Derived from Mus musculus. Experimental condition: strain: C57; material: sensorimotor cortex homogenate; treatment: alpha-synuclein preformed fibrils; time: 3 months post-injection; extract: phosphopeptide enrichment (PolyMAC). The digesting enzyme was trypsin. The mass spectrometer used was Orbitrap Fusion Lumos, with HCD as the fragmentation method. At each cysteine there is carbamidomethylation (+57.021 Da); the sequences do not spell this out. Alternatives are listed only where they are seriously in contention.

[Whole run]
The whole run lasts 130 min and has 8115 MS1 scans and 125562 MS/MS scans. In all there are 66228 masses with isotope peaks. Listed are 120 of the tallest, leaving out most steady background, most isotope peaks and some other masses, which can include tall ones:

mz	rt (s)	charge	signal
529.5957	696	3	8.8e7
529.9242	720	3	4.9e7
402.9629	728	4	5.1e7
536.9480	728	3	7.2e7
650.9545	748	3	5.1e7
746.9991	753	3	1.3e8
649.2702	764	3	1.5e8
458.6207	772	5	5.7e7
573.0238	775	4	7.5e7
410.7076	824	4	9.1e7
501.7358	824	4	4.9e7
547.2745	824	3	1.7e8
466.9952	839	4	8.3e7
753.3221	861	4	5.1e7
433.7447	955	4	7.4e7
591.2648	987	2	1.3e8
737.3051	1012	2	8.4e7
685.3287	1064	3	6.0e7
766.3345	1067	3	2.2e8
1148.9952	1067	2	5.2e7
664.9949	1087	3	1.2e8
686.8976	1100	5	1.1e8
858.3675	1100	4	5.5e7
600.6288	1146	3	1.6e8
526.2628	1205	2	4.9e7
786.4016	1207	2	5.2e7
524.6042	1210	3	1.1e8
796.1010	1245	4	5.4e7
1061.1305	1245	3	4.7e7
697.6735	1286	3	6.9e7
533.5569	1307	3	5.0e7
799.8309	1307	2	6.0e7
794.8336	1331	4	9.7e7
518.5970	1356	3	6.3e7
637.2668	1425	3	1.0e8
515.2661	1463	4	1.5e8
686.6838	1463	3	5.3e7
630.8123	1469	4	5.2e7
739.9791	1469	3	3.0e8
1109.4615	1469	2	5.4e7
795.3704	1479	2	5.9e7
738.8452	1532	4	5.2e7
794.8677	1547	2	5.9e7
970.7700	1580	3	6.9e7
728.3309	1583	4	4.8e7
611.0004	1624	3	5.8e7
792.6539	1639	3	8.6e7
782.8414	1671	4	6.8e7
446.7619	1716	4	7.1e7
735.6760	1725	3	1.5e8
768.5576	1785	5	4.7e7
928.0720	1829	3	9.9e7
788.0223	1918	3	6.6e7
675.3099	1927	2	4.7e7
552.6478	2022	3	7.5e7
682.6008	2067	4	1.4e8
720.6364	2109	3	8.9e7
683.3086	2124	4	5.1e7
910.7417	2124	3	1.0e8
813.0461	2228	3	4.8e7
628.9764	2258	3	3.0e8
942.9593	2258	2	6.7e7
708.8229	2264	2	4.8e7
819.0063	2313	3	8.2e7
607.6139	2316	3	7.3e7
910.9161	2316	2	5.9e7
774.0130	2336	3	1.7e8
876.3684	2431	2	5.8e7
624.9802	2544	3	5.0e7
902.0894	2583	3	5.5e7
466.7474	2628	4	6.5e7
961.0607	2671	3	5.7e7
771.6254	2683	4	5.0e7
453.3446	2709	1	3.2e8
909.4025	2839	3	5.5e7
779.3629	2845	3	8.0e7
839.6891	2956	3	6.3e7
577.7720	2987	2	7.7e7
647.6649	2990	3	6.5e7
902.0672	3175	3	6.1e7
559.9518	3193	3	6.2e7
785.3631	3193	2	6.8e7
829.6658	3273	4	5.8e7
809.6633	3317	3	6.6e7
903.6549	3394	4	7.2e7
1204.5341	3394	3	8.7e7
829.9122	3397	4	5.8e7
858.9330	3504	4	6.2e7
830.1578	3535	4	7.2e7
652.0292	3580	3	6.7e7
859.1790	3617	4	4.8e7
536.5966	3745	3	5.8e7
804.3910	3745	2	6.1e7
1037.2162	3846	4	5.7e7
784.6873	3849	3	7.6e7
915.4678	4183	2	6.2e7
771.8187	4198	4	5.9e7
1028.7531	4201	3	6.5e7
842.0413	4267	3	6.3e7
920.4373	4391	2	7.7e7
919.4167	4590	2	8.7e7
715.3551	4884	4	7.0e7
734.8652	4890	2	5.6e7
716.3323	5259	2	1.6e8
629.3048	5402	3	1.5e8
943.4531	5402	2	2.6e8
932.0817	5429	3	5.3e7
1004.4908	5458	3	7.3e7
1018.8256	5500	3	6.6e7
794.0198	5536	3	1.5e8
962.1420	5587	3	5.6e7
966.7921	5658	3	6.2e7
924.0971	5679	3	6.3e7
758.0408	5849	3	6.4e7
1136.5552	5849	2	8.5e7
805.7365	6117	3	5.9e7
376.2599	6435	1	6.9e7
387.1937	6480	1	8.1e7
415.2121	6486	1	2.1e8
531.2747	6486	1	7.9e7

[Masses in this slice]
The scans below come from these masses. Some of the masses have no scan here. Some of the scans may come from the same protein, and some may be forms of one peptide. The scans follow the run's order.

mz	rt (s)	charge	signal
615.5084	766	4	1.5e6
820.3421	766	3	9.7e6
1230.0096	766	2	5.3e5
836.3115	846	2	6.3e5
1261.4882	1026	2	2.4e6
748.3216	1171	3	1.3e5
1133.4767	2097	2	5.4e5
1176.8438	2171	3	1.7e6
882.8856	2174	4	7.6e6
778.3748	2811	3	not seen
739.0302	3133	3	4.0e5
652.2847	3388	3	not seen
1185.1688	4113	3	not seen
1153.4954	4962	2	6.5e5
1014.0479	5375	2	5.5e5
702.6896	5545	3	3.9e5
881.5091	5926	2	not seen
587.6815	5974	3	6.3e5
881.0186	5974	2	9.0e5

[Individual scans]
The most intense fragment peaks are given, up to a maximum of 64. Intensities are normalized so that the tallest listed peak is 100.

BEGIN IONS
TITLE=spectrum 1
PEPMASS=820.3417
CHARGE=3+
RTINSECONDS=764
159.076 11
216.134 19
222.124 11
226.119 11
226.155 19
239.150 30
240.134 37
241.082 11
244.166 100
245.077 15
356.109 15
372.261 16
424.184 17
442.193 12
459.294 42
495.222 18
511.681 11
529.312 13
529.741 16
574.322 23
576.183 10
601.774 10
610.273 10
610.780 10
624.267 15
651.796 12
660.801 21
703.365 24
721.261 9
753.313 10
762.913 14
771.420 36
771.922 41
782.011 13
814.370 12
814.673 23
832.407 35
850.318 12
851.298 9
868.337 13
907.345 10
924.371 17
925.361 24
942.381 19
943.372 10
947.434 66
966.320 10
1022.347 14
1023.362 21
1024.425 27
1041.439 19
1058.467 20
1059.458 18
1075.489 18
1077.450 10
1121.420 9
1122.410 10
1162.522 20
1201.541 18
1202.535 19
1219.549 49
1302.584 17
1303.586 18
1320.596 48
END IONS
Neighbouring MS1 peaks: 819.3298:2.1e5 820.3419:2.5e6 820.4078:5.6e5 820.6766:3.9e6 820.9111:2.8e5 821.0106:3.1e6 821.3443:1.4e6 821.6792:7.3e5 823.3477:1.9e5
Shortlist:
1. QKS[Phospho]DAEEDGVTGSQDEEDSKPK: firm, 99%
From: Calnexin (Canx, P35564)
Identified fragments: 159.076 int. TG, 216.134 int. SK, 226.155 y2-H2O, 239.150 b2-H2O, 240.134 b2-NH3, 244.166 y2, 245.077 int. ED, 372.261 y3, 459.294 y4, 511.681 b9-H2O(2+), 529.741 y9-NH3(2+), 574.322 y5, 610.273 y11(2+), 651.796 y12-H2O(2+), 660.801 y12(2+), 703.365 y6, 721.261 b6-H2O, 814.673 precursor-NH3(3+), 832.407 y7, 942.381 b9-H3PO4, 947.434 y8, 966.320 b8-NH3, 1022.347 b9-H2O, 1058.467 y9-NH3, 1075.489 y9, 1121.420 b10-H2O, 1122.410 b10-NH3, 1162.522 y10, 1201.541 y11-H2O, 1202.535 y11-H2O 13C, 1219.549 y11, 1302.584 y12-H2O, 1303.586 y12-H2O 13C, 1320.596 y12

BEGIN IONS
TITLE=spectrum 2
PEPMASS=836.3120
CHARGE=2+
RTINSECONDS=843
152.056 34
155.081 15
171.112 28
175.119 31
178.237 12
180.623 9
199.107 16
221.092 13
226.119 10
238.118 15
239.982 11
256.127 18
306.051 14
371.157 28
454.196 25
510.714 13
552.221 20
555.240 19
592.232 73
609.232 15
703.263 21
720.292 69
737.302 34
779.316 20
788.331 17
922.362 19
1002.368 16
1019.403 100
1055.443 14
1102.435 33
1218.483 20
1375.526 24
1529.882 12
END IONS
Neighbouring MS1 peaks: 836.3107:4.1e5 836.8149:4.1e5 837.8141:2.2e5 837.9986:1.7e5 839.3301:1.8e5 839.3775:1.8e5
Shortlist:
1. TPGTDT[Phospho]PSDQPCCR: good, 95%
From: SH3-domain GRB2-like 3 (Sh3gl3, A0A0R4J0B8)
Identified fragments: 155.081 int. PG, 171.112 a2, 175.119 y1, 199.107 b2, 226.119 int. QP, 238.118 b3-H2O, 256.127 b3, 371.157 int. PGTD, 454.196 b5-H2O, 555.240 b6-H3PO4, 592.232 y4, 609.232 y10-H3PO4(2+), 703.263 y5-NH3, 720.292 y5, 1002.368 y8-NH3, 1019.403 y8, 1102.435 y9-H3PO4, 1375.526 y12-H3PO4

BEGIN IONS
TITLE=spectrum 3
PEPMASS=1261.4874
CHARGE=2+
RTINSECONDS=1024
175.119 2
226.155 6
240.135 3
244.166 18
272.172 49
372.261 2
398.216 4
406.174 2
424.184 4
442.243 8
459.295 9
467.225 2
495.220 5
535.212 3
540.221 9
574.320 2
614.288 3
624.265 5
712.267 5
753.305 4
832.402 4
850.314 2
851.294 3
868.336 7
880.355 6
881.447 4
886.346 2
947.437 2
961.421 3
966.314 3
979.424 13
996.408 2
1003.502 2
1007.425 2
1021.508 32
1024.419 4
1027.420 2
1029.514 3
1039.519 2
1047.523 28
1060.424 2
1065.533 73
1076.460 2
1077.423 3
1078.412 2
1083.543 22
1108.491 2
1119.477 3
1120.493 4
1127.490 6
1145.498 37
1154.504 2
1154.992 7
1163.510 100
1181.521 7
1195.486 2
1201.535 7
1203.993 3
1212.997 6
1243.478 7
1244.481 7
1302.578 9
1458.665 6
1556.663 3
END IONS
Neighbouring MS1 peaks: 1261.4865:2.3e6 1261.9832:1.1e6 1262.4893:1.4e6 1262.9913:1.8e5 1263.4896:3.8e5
Compared with scan 1, this peptide measures about 62.96 Da heavier. Recurring here: scan 1's y2, y3, y4, y5, y7 and y8.
Shortlist:
1. [Gln->pyro-Glu]-QKS[Phospho]DAEEDGVTGS[Phospho]QDEEDSKPK: fair, 75%
2. [Gln->pyro-Glu]-QKS[Phospho]DAEEDGVT[Phospho]GSQDEEDSKPK: speculative, 15%
From: Calnexin (Canx, P35564)
Identified fragments under the best match: 226.155 y2-H2O, 240.135 b2, 244.166 y2, 372.261 y3, 424.184 b4-H3PO4, 459.295 y4, 495.220 b5-H3PO4, 574.320 y5, 624.265 b6-H3PO4, 753.305 b7-H3PO4, 832.402 y7, 851.294 b7, 868.336 b8-H3PO4, 947.437 y8, 966.314 b8, 1024.419 b10-H3PO4, 1201.535 y11-H3PO4, 1302.578 y12-H3PO4, 1458.665 y14-H3PO4, 1556.663 y14

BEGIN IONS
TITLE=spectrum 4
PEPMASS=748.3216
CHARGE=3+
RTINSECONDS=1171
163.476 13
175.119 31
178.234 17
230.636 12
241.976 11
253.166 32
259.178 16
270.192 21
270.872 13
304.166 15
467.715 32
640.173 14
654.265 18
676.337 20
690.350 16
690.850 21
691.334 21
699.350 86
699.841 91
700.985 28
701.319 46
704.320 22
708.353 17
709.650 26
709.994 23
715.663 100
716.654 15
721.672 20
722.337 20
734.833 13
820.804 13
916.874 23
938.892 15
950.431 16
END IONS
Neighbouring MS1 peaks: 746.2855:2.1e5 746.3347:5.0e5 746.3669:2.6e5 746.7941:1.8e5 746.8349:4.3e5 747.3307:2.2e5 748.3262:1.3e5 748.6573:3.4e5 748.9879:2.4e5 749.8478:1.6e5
Shortlist:
1. LRPS[Phospho]TSVDEEDEESERER: tentative, 45%
2. LRPSTS[Phospho]VDEEDEESERER: speculative, 30%
3. LRPST[Phospho]SVDEEDEESERER: speculative, 15%
From: Histone-lysine N-methyltransferase SETD1B (Setd1b, Q8CFT2)
Identified fragments under the best match: 175.119 y1, 230.636 y3(2+), 253.166 b2-NH3, 270.192 b2, 304.166 y2, 467.715 y7(2+), 654.265 y10(2+), 676.337 y5, 704.320 b6-H2O, 715.663 precursor-H3PO4(3+), 722.337 b6

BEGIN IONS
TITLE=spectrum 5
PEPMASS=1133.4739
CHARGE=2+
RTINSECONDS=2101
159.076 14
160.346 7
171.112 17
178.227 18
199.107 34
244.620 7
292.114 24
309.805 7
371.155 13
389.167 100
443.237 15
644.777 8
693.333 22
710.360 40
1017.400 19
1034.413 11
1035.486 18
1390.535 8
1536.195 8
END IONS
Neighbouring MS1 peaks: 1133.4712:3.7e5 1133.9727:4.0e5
Shortlist:
1. QSARPST[Phospho]PEPDCTQLEPTGD: tentative, 50%
2. QSARPS[Phospho]TPEPDCTQLEPTGD: speculative, 35%
From: TBC1 domain family member 1 (Tbc1d1, Q60949)
Identified fragments under the best match: 159.076 int. SA, 171.112 int. PT-CO, 199.107 int. PT, 292.114 y3, 371.155 y4-H2O, 389.167 y4, 443.237 b4, 710.360 b7-H3PO4, 1017.400 b9-NH3, 1034.413 b9

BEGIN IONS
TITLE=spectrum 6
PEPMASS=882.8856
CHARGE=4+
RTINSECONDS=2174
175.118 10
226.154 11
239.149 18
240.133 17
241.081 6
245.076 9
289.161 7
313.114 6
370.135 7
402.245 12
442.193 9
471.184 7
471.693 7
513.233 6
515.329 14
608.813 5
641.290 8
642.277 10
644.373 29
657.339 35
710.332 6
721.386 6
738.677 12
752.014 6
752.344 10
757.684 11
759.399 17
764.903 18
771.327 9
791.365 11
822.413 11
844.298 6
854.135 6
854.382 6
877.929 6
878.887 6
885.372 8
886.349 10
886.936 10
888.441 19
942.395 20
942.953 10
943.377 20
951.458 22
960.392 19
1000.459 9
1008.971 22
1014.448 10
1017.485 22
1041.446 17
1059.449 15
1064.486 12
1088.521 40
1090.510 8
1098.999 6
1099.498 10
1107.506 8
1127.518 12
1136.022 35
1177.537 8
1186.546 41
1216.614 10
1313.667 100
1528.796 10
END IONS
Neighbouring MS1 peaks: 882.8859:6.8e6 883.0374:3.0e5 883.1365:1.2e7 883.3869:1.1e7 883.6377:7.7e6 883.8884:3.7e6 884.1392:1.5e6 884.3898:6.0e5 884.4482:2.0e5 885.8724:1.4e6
Shortlist:
1. QKSDAEEDGVTGS[Phospho]QDEEDSKPKAEEDEILNR: firm, 98%
From: Calnexin (Canx, P35564)
Identified fragments: 175.118 y1, 226.154 int. KP, 239.149 b2-H2O, 240.133 b2-NH3, 245.076 int. ED, 289.161 y2, 402.245 y3, 442.193 b4-NH3, 471.693 b9-H2O(2+), 513.233 b5-NH3, 515.329 y4, 608.813 y10(2+), 641.290 b6-H2O, 642.277 b6-NH3, 644.373 y5, 657.339 y11(2+), 721.386 y12(2+), 759.399 y6, 764.903 y13(2+), 822.413 y14(2+), 877.929 y15-H2O(2+), 886.349 b8-NH3, 886.936 y15(2+), 888.441 y7, 951.458 y16(2+), 960.392 b9, 1000.459 y8-NH3, 1008.971 y17(2+), 1017.485 y8, 1041.446 b10-H2O, 1059.449 b10, 1064.486 y18-NH3(2+), 1088.521 y9, 1107.506 y19-H3PO4(2+), 1136.022 y20-H3PO4(2+), 1186.546 y21-H3PO4(2+), 1216.614 y10, 1313.667 y11, 1528.796 y13

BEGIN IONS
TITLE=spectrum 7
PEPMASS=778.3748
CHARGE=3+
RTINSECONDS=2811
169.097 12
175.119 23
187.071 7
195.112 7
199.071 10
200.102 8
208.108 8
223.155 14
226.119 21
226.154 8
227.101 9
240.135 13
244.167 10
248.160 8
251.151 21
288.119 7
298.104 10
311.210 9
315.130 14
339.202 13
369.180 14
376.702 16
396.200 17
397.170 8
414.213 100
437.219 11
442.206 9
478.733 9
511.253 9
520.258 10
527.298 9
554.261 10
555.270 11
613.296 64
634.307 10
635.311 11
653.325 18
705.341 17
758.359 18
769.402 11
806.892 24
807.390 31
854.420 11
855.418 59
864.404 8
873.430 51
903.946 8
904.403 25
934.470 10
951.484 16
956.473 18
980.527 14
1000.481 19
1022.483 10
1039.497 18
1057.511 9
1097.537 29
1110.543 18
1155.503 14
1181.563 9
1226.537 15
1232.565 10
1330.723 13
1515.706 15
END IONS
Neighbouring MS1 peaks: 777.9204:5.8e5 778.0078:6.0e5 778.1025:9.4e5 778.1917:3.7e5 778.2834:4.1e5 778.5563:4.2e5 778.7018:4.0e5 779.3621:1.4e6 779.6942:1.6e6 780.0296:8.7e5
Shortlist:
1. MHLY[Phospho]LGAAKVEVGTEVTDYR selected as M+1: tentative, 45%
From: Acetyl-CoA carboxylase 1 (Acaca, Q5SWU9), if the peptide is right
Identified fragments: 175.119 y1, 442.206 y7(2+), 511.253 y9-H2O(2+), 520.258 y9(2+), 554.261 y4, 634.307 y11(2+), 635.311 y5-H2O, 653.325 y5, 769.402 y14(2+), 1022.483 y9-NH3, 1039.497 y9

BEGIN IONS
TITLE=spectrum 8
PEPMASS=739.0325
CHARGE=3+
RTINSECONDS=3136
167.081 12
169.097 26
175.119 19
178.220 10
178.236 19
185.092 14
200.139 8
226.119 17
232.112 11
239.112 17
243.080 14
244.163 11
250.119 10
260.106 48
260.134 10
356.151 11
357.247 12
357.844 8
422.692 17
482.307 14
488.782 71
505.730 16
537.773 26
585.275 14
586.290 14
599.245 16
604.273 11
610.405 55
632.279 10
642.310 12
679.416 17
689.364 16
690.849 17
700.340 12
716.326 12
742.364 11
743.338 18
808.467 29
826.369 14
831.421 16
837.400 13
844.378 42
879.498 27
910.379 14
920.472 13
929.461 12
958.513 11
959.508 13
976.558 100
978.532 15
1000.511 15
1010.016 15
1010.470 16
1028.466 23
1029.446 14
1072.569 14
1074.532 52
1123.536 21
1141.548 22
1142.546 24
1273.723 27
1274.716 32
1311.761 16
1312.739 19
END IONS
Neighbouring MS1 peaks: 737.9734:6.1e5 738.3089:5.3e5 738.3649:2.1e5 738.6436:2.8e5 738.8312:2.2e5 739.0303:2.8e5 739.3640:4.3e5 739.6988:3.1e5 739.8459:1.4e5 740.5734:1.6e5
Shortlist:
1. VCFAQHTPSLPAES[Phospho]PRPLK: firm, 99%
From: H(+)/Cl(-) exchange transporter 3 (Clcn3, P51791)
Identified fragments: 167.081 int. PS-H2O, 169.097 int. PA, 185.092 int. PS, 232.112 a2, 239.112 int. HT, 260.106 b2, 357.247 y3, 422.692 b7(2+), 488.782 y9-H3PO4(2+), 505.730 b9-H2O(2+), 537.773 y9(2+), 610.405 y5, 679.416 y6-H3PO4, 743.338 b6, 808.467 y7-H3PO4, 826.369 b7-H2O, 844.378 b7, 879.498 y8-H3PO4, 929.461 b17-H3PO4(2+), 976.558 y9-H3PO4, 1028.466 b9, 1074.532 y9, 1123.536 b10-H2O, 1141.548 b10, 1142.546 b10 13C, 1273.723 y12-H3PO4, 1274.716 y12-H3PO4 13C

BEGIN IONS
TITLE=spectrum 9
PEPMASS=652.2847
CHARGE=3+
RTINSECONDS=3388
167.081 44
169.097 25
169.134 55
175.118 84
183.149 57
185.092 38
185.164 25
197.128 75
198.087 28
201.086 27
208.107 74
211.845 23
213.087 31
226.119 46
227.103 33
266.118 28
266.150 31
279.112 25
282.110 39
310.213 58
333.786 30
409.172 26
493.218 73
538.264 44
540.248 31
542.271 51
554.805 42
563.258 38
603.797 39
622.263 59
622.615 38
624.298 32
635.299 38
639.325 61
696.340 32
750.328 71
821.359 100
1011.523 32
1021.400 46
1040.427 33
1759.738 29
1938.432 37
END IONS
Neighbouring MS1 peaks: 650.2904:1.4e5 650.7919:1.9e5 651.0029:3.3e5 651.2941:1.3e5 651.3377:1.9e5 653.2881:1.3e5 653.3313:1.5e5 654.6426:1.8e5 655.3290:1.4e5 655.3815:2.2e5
Shortlist:
1. KTS[Phospho]DFNTFLAQEGCTR: speculative, 35%
2. KT[Phospho]SDFNTFLAQEGCTR: speculative, 30%
3. KTSDFNT[Phospho]FLAQEGCTR: speculative, 25%
From: Cysteine and histidine-rich domain-containing protein 1 (Chordc1, Q9D1P4)
Identified fragments under the best match: 175.118 y1, 493.218 y4, 622.263 y5, 750.328 y6, 821.359 y7, 1021.400 b8

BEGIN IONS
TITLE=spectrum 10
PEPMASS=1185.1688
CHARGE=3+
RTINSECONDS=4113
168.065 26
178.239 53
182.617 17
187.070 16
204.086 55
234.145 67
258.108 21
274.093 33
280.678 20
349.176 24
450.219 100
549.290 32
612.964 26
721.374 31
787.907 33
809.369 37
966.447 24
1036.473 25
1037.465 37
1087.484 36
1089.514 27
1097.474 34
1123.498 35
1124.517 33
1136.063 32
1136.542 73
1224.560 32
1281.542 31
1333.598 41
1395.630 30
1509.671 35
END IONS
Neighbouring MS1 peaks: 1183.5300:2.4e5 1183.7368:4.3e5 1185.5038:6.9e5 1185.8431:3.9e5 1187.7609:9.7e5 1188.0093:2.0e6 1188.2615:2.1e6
Shortlist:
1. LSQTAS[Phospho]EDSDVFGEADAIQNNGTSAEDTAVTDSK: speculative, 25%
2. LS[Phospho]QTASEDSDVFGEADAIQNNGTSAEDTAVTDSK: speculative, 25%
3. LSQTASEDS[Phospho]DVFGEADAIQNNGTSAEDTAVTDSK: speculative, 20%
4. LSQT[Phospho]ASEDSDVFGEADAIQNNGTSAEDTAVTDSK: speculative, 15%
From: Myelin basic protein (Mbp, P04370)
Identified fragments under the best match: 234.145 y2, 258.108 int. GEA, 349.176 y3, 450.219 y4, 549.290 y5, 721.374 y7, 1036.473 y10, 1097.474 y22(2+), 1123.498 y11, 1224.560 y12, 1395.630 y14, 1509.671 y15

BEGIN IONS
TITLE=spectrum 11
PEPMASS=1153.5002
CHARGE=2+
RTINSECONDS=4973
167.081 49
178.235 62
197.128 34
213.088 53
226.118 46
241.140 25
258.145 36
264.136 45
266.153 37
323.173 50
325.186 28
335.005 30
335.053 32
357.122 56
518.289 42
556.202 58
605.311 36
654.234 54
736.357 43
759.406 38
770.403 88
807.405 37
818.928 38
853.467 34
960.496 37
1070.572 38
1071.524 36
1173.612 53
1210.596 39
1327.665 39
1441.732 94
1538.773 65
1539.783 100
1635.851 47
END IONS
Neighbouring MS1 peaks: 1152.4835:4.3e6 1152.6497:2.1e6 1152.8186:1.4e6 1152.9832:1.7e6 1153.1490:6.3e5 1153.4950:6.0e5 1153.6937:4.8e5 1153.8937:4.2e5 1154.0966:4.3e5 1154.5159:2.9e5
Shortlist:
1. [Gln->pyro-Glu]-QMNM[Oxidation]S[Phospho]PPPGNAGPVIMSLEEK: good, 90%
From: Polyadenylate-binding protein 2 (Pabpn1, Q8CCS6)
Identified fragments: 226.118 int. AGP, 258.145 y2-H2O, 325.186 int. AGPV, 357.122 b3, 518.289 y4, 605.311 y5, 736.357 y6, 1173.612 y11, 1327.665 y13-NH3, 1441.732 y14, 1538.773 y15, 1539.783 y15 13C, 1635.851 y16

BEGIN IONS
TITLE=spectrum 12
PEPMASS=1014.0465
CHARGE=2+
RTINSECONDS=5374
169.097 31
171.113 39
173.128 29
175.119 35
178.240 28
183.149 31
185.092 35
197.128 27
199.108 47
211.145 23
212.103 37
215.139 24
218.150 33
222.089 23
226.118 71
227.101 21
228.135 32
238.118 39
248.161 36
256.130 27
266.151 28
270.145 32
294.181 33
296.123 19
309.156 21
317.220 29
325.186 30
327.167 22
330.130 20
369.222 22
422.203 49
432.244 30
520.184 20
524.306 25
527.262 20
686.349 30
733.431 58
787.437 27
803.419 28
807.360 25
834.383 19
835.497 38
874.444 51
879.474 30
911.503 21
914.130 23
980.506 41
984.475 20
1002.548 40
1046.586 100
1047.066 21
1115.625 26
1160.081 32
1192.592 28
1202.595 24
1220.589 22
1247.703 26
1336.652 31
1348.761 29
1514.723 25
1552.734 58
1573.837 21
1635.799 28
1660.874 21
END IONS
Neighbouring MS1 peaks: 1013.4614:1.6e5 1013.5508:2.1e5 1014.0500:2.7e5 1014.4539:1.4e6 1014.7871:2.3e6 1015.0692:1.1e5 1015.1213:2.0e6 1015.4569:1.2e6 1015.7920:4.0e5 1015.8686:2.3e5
Shortlist:
1. TPAPSPQTSLPN[Deamidated]PITYLTK: tentative, 45%
2. TPAPSPQ[Deamidated]TSLPNPITYLTK: speculative, 15%
3. TPAPSPQTSLPNPITYLTK selected as M+1: speculative, 5%
From: NADH dehydrogenase [ubiquinone] 1 beta subcomplex subunit 10 (Ndufb10, Q9DCS9), if the peptide is right
Identified fragments under the best match: 171.113 a2, 199.108 b2, 238.118 int. APS-H2O, 248.161 y2, 256.130 int. APS, 266.151 int. PAP, 270.145 b3, 309.156 int. PQT-H2O, 327.167 int. PQT, 524.306 y4, 787.437 y14(2+), 835.497 y7, 879.474 y16(2+), 980.506 b10, 1192.592 b12, 1247.703 y11, 1348.761 y12, 1573.837 y14, 1660.874 y15

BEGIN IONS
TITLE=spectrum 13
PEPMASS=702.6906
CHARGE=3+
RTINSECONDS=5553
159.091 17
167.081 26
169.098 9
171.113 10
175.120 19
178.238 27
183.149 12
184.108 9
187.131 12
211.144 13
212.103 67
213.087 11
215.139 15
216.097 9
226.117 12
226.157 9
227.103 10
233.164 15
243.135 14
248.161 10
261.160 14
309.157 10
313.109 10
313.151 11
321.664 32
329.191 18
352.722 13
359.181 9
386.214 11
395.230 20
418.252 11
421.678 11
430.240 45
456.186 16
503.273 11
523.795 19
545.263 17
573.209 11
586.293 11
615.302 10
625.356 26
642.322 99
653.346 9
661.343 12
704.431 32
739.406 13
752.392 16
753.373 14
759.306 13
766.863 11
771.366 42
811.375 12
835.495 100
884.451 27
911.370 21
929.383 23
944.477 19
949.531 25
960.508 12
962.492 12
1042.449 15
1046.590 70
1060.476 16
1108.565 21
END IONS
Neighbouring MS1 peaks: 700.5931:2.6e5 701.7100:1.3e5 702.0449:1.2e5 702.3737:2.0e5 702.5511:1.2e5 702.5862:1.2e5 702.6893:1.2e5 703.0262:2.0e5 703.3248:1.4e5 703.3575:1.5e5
Shortlist:
1. T[Phospho]PAPSPQTSLPNPITYLTK: tentative, 50%
2. TPAPS[Phospho]PQTSLPNPITYLTK: speculative, 35%
From: NADH dehydrogenase [ubiquinone] 1 beta subcomplex subunit 10 (Ndufb10, Q9DCS9)
Identified fragments under the best match: 248.161 y2, 309.157 int. PNP, 313.151 int. SPQ, 418.252 y7(2+), 523.795 y9(2+), 625.356 y5, 661.343 b7-H3PO4, 759.306 b7, 835.495 y7, 929.383 b9-H2O, 949.531 y8, 962.492 b10-H3PO4, 1042.449 b10-H2O, 1046.590 y9, 1060.476 b10

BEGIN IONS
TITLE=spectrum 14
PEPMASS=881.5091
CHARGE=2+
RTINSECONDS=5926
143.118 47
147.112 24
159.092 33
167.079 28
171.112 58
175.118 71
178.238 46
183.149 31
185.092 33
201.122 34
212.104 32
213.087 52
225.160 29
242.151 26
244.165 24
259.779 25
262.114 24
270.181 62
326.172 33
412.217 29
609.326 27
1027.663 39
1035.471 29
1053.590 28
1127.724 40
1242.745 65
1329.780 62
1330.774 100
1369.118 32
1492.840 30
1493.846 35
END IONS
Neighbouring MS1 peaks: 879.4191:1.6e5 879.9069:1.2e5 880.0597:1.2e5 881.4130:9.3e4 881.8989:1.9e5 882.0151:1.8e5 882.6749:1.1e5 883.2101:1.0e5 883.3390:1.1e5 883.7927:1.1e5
Shortlist:
1. AVVYSN[Deamidated]TIQSIIAIIR: fair, 75%
2. AVVYSNTIQ[Deamidated]SIIAIIR: speculative, 5%
From: Guanine nucleotide-binding protein G(i) subunit alpha-1 (Gnai1, B2RSH2)
Identified fragments under the best match: 143.118 a2, 171.112 b2, 175.118 y1, 270.181 b3, 1127.724 y10, 1242.745 y11, 1329.780 y12, 1330.774 y12 13C, 1492.840 y13, 1493.846 y13 13C

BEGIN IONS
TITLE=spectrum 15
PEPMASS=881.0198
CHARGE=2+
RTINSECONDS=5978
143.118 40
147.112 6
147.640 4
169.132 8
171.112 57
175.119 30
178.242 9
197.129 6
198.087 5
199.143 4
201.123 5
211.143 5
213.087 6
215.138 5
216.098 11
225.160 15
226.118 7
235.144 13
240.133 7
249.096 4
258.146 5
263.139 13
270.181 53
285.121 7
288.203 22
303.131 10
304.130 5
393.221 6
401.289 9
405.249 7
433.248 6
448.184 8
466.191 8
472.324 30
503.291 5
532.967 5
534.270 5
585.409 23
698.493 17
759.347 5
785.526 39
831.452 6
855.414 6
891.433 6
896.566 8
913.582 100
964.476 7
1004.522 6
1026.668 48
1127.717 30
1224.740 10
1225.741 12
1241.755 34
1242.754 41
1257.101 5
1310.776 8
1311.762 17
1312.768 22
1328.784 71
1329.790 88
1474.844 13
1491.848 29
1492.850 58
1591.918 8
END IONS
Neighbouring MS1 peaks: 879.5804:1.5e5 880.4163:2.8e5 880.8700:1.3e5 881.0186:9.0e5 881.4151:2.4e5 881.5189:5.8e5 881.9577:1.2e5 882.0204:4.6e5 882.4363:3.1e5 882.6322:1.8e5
Shortlist:
1. AVVYSNTIQSIIAIIR: firm, 99%
From: Guanine nucleotide-binding protein G(i) subunit alpha-1 (Gnai1, B2RSH2)
Identified fragments: 143.118 a2, 171.112 b2, 175.119 y1, 197.129 int. TI-H2O, 198.087 int. NT-H2O, 199.143 int. VV, 201.123 int. SI, 215.138 int. TI, 216.098 int. NT, 235.144 int. VY-CO, 263.139 int. VY, 270.181 b3, 285.121 int. SNT-H2O, 288.203 y2, 303.131 int. SNT, 401.289 y3, 405.249 a4, 433.248 b4, 466.191 int. YSNT, 472.324 y4, 585.409 y5, 698.493 y6, 785.526 y7, 896.566 y8-NH3, 913.582 y8, 1026.668 y9, 1127.717 y10, 1224.740 y11-NH3, 1225.741 y11-NH3 13C, 1241.755 y11, 1242.754 y11 13C, 1310.776 y12-H2O, 1311.762 y12-NH3, 1312.768 y12-NH3 13C, 1328.784 y12, 1329.790 y12 13C, 1491.848 y13

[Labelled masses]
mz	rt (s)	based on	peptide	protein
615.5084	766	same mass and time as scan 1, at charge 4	QKS[Phospho]DAEEDGVTGSQDEEDSKPK	Canx
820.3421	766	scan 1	QKS[Phospho]DAEEDGVTGSQDEEDSKPK	Canx
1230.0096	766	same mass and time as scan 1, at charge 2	QKS[Phospho]DAEEDGVTGSQDEEDSKPK	Canx
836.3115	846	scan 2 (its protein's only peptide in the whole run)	TPGTDT[Phospho]PSDQPCCR	Sh3gl3 (rests on one peptide)
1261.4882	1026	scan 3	[Gln->pyro-Glu]-QKS[Phospho]DAEEDGVTGS[Phospho]QDEEDSKPK (site uncertain)	Canx
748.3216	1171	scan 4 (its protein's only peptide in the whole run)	LRPS[Phospho]TSVDEEDEESERER (site uncertain)	Setd1b (rests on one peptide)
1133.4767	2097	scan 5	QSARPST[Phospho]PEPDCTQLEPTGD (site uncertain)	Tbc1d1
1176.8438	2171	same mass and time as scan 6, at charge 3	QKSDAEEDGVTGS[Phospho]QDEEDSKPKAEEDEILNR	Canx
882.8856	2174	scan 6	QKSDAEEDGVTGS[Phospho]QDEEDSKPKAEEDEILNR	Canx
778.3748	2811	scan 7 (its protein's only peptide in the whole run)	MHLY[Phospho]LGAAKVEVGTEVTDYR selected as M+1 (only a guess)	Acaca, if the peptide is right (rests on one peptide)
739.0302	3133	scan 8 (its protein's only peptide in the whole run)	VCFAQHTPSLPAES[Phospho]PRPLK	Clcn3 (rests on one peptide)
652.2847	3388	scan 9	KTS[Phospho]DFNTFLAQEGCTR (site uncertain)	Chordc1
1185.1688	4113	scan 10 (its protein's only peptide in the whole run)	LSQTAS[Phospho]EDSDVFGEADAIQNNGTSAEDTAVTDSK (site uncertain)	Mbp (rests on one peptide)
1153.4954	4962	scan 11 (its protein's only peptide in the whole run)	[Gln->pyro-Glu]-QMNM[Oxidation]S[Phospho]PPPGNAGPVIMSLEEK	Pabpn1 (rests on one peptide)
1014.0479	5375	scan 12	TPAPSPQTSLPN[Deamidated]PITYLTK (only a guess)	Ndufb10, if the peptide is right
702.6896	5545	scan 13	T[Phospho]PAPSPQTSLPNPITYLTK (site uncertain)	Ndufb10
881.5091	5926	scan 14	AVVYSN[Deamidated]TIQSIIAIIR (site uncertain)	Gnai1
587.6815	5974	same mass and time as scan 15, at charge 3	AVVYSNTIQSIIAIIR	Gnai1
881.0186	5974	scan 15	AVVYSNTIQSIIAIIR	Gnai1

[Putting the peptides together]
- Scans 1, 3 and 6: 2 peptides of Calnexin (Canx, P35564). These scans cover residues 551-581 of its 591 residues.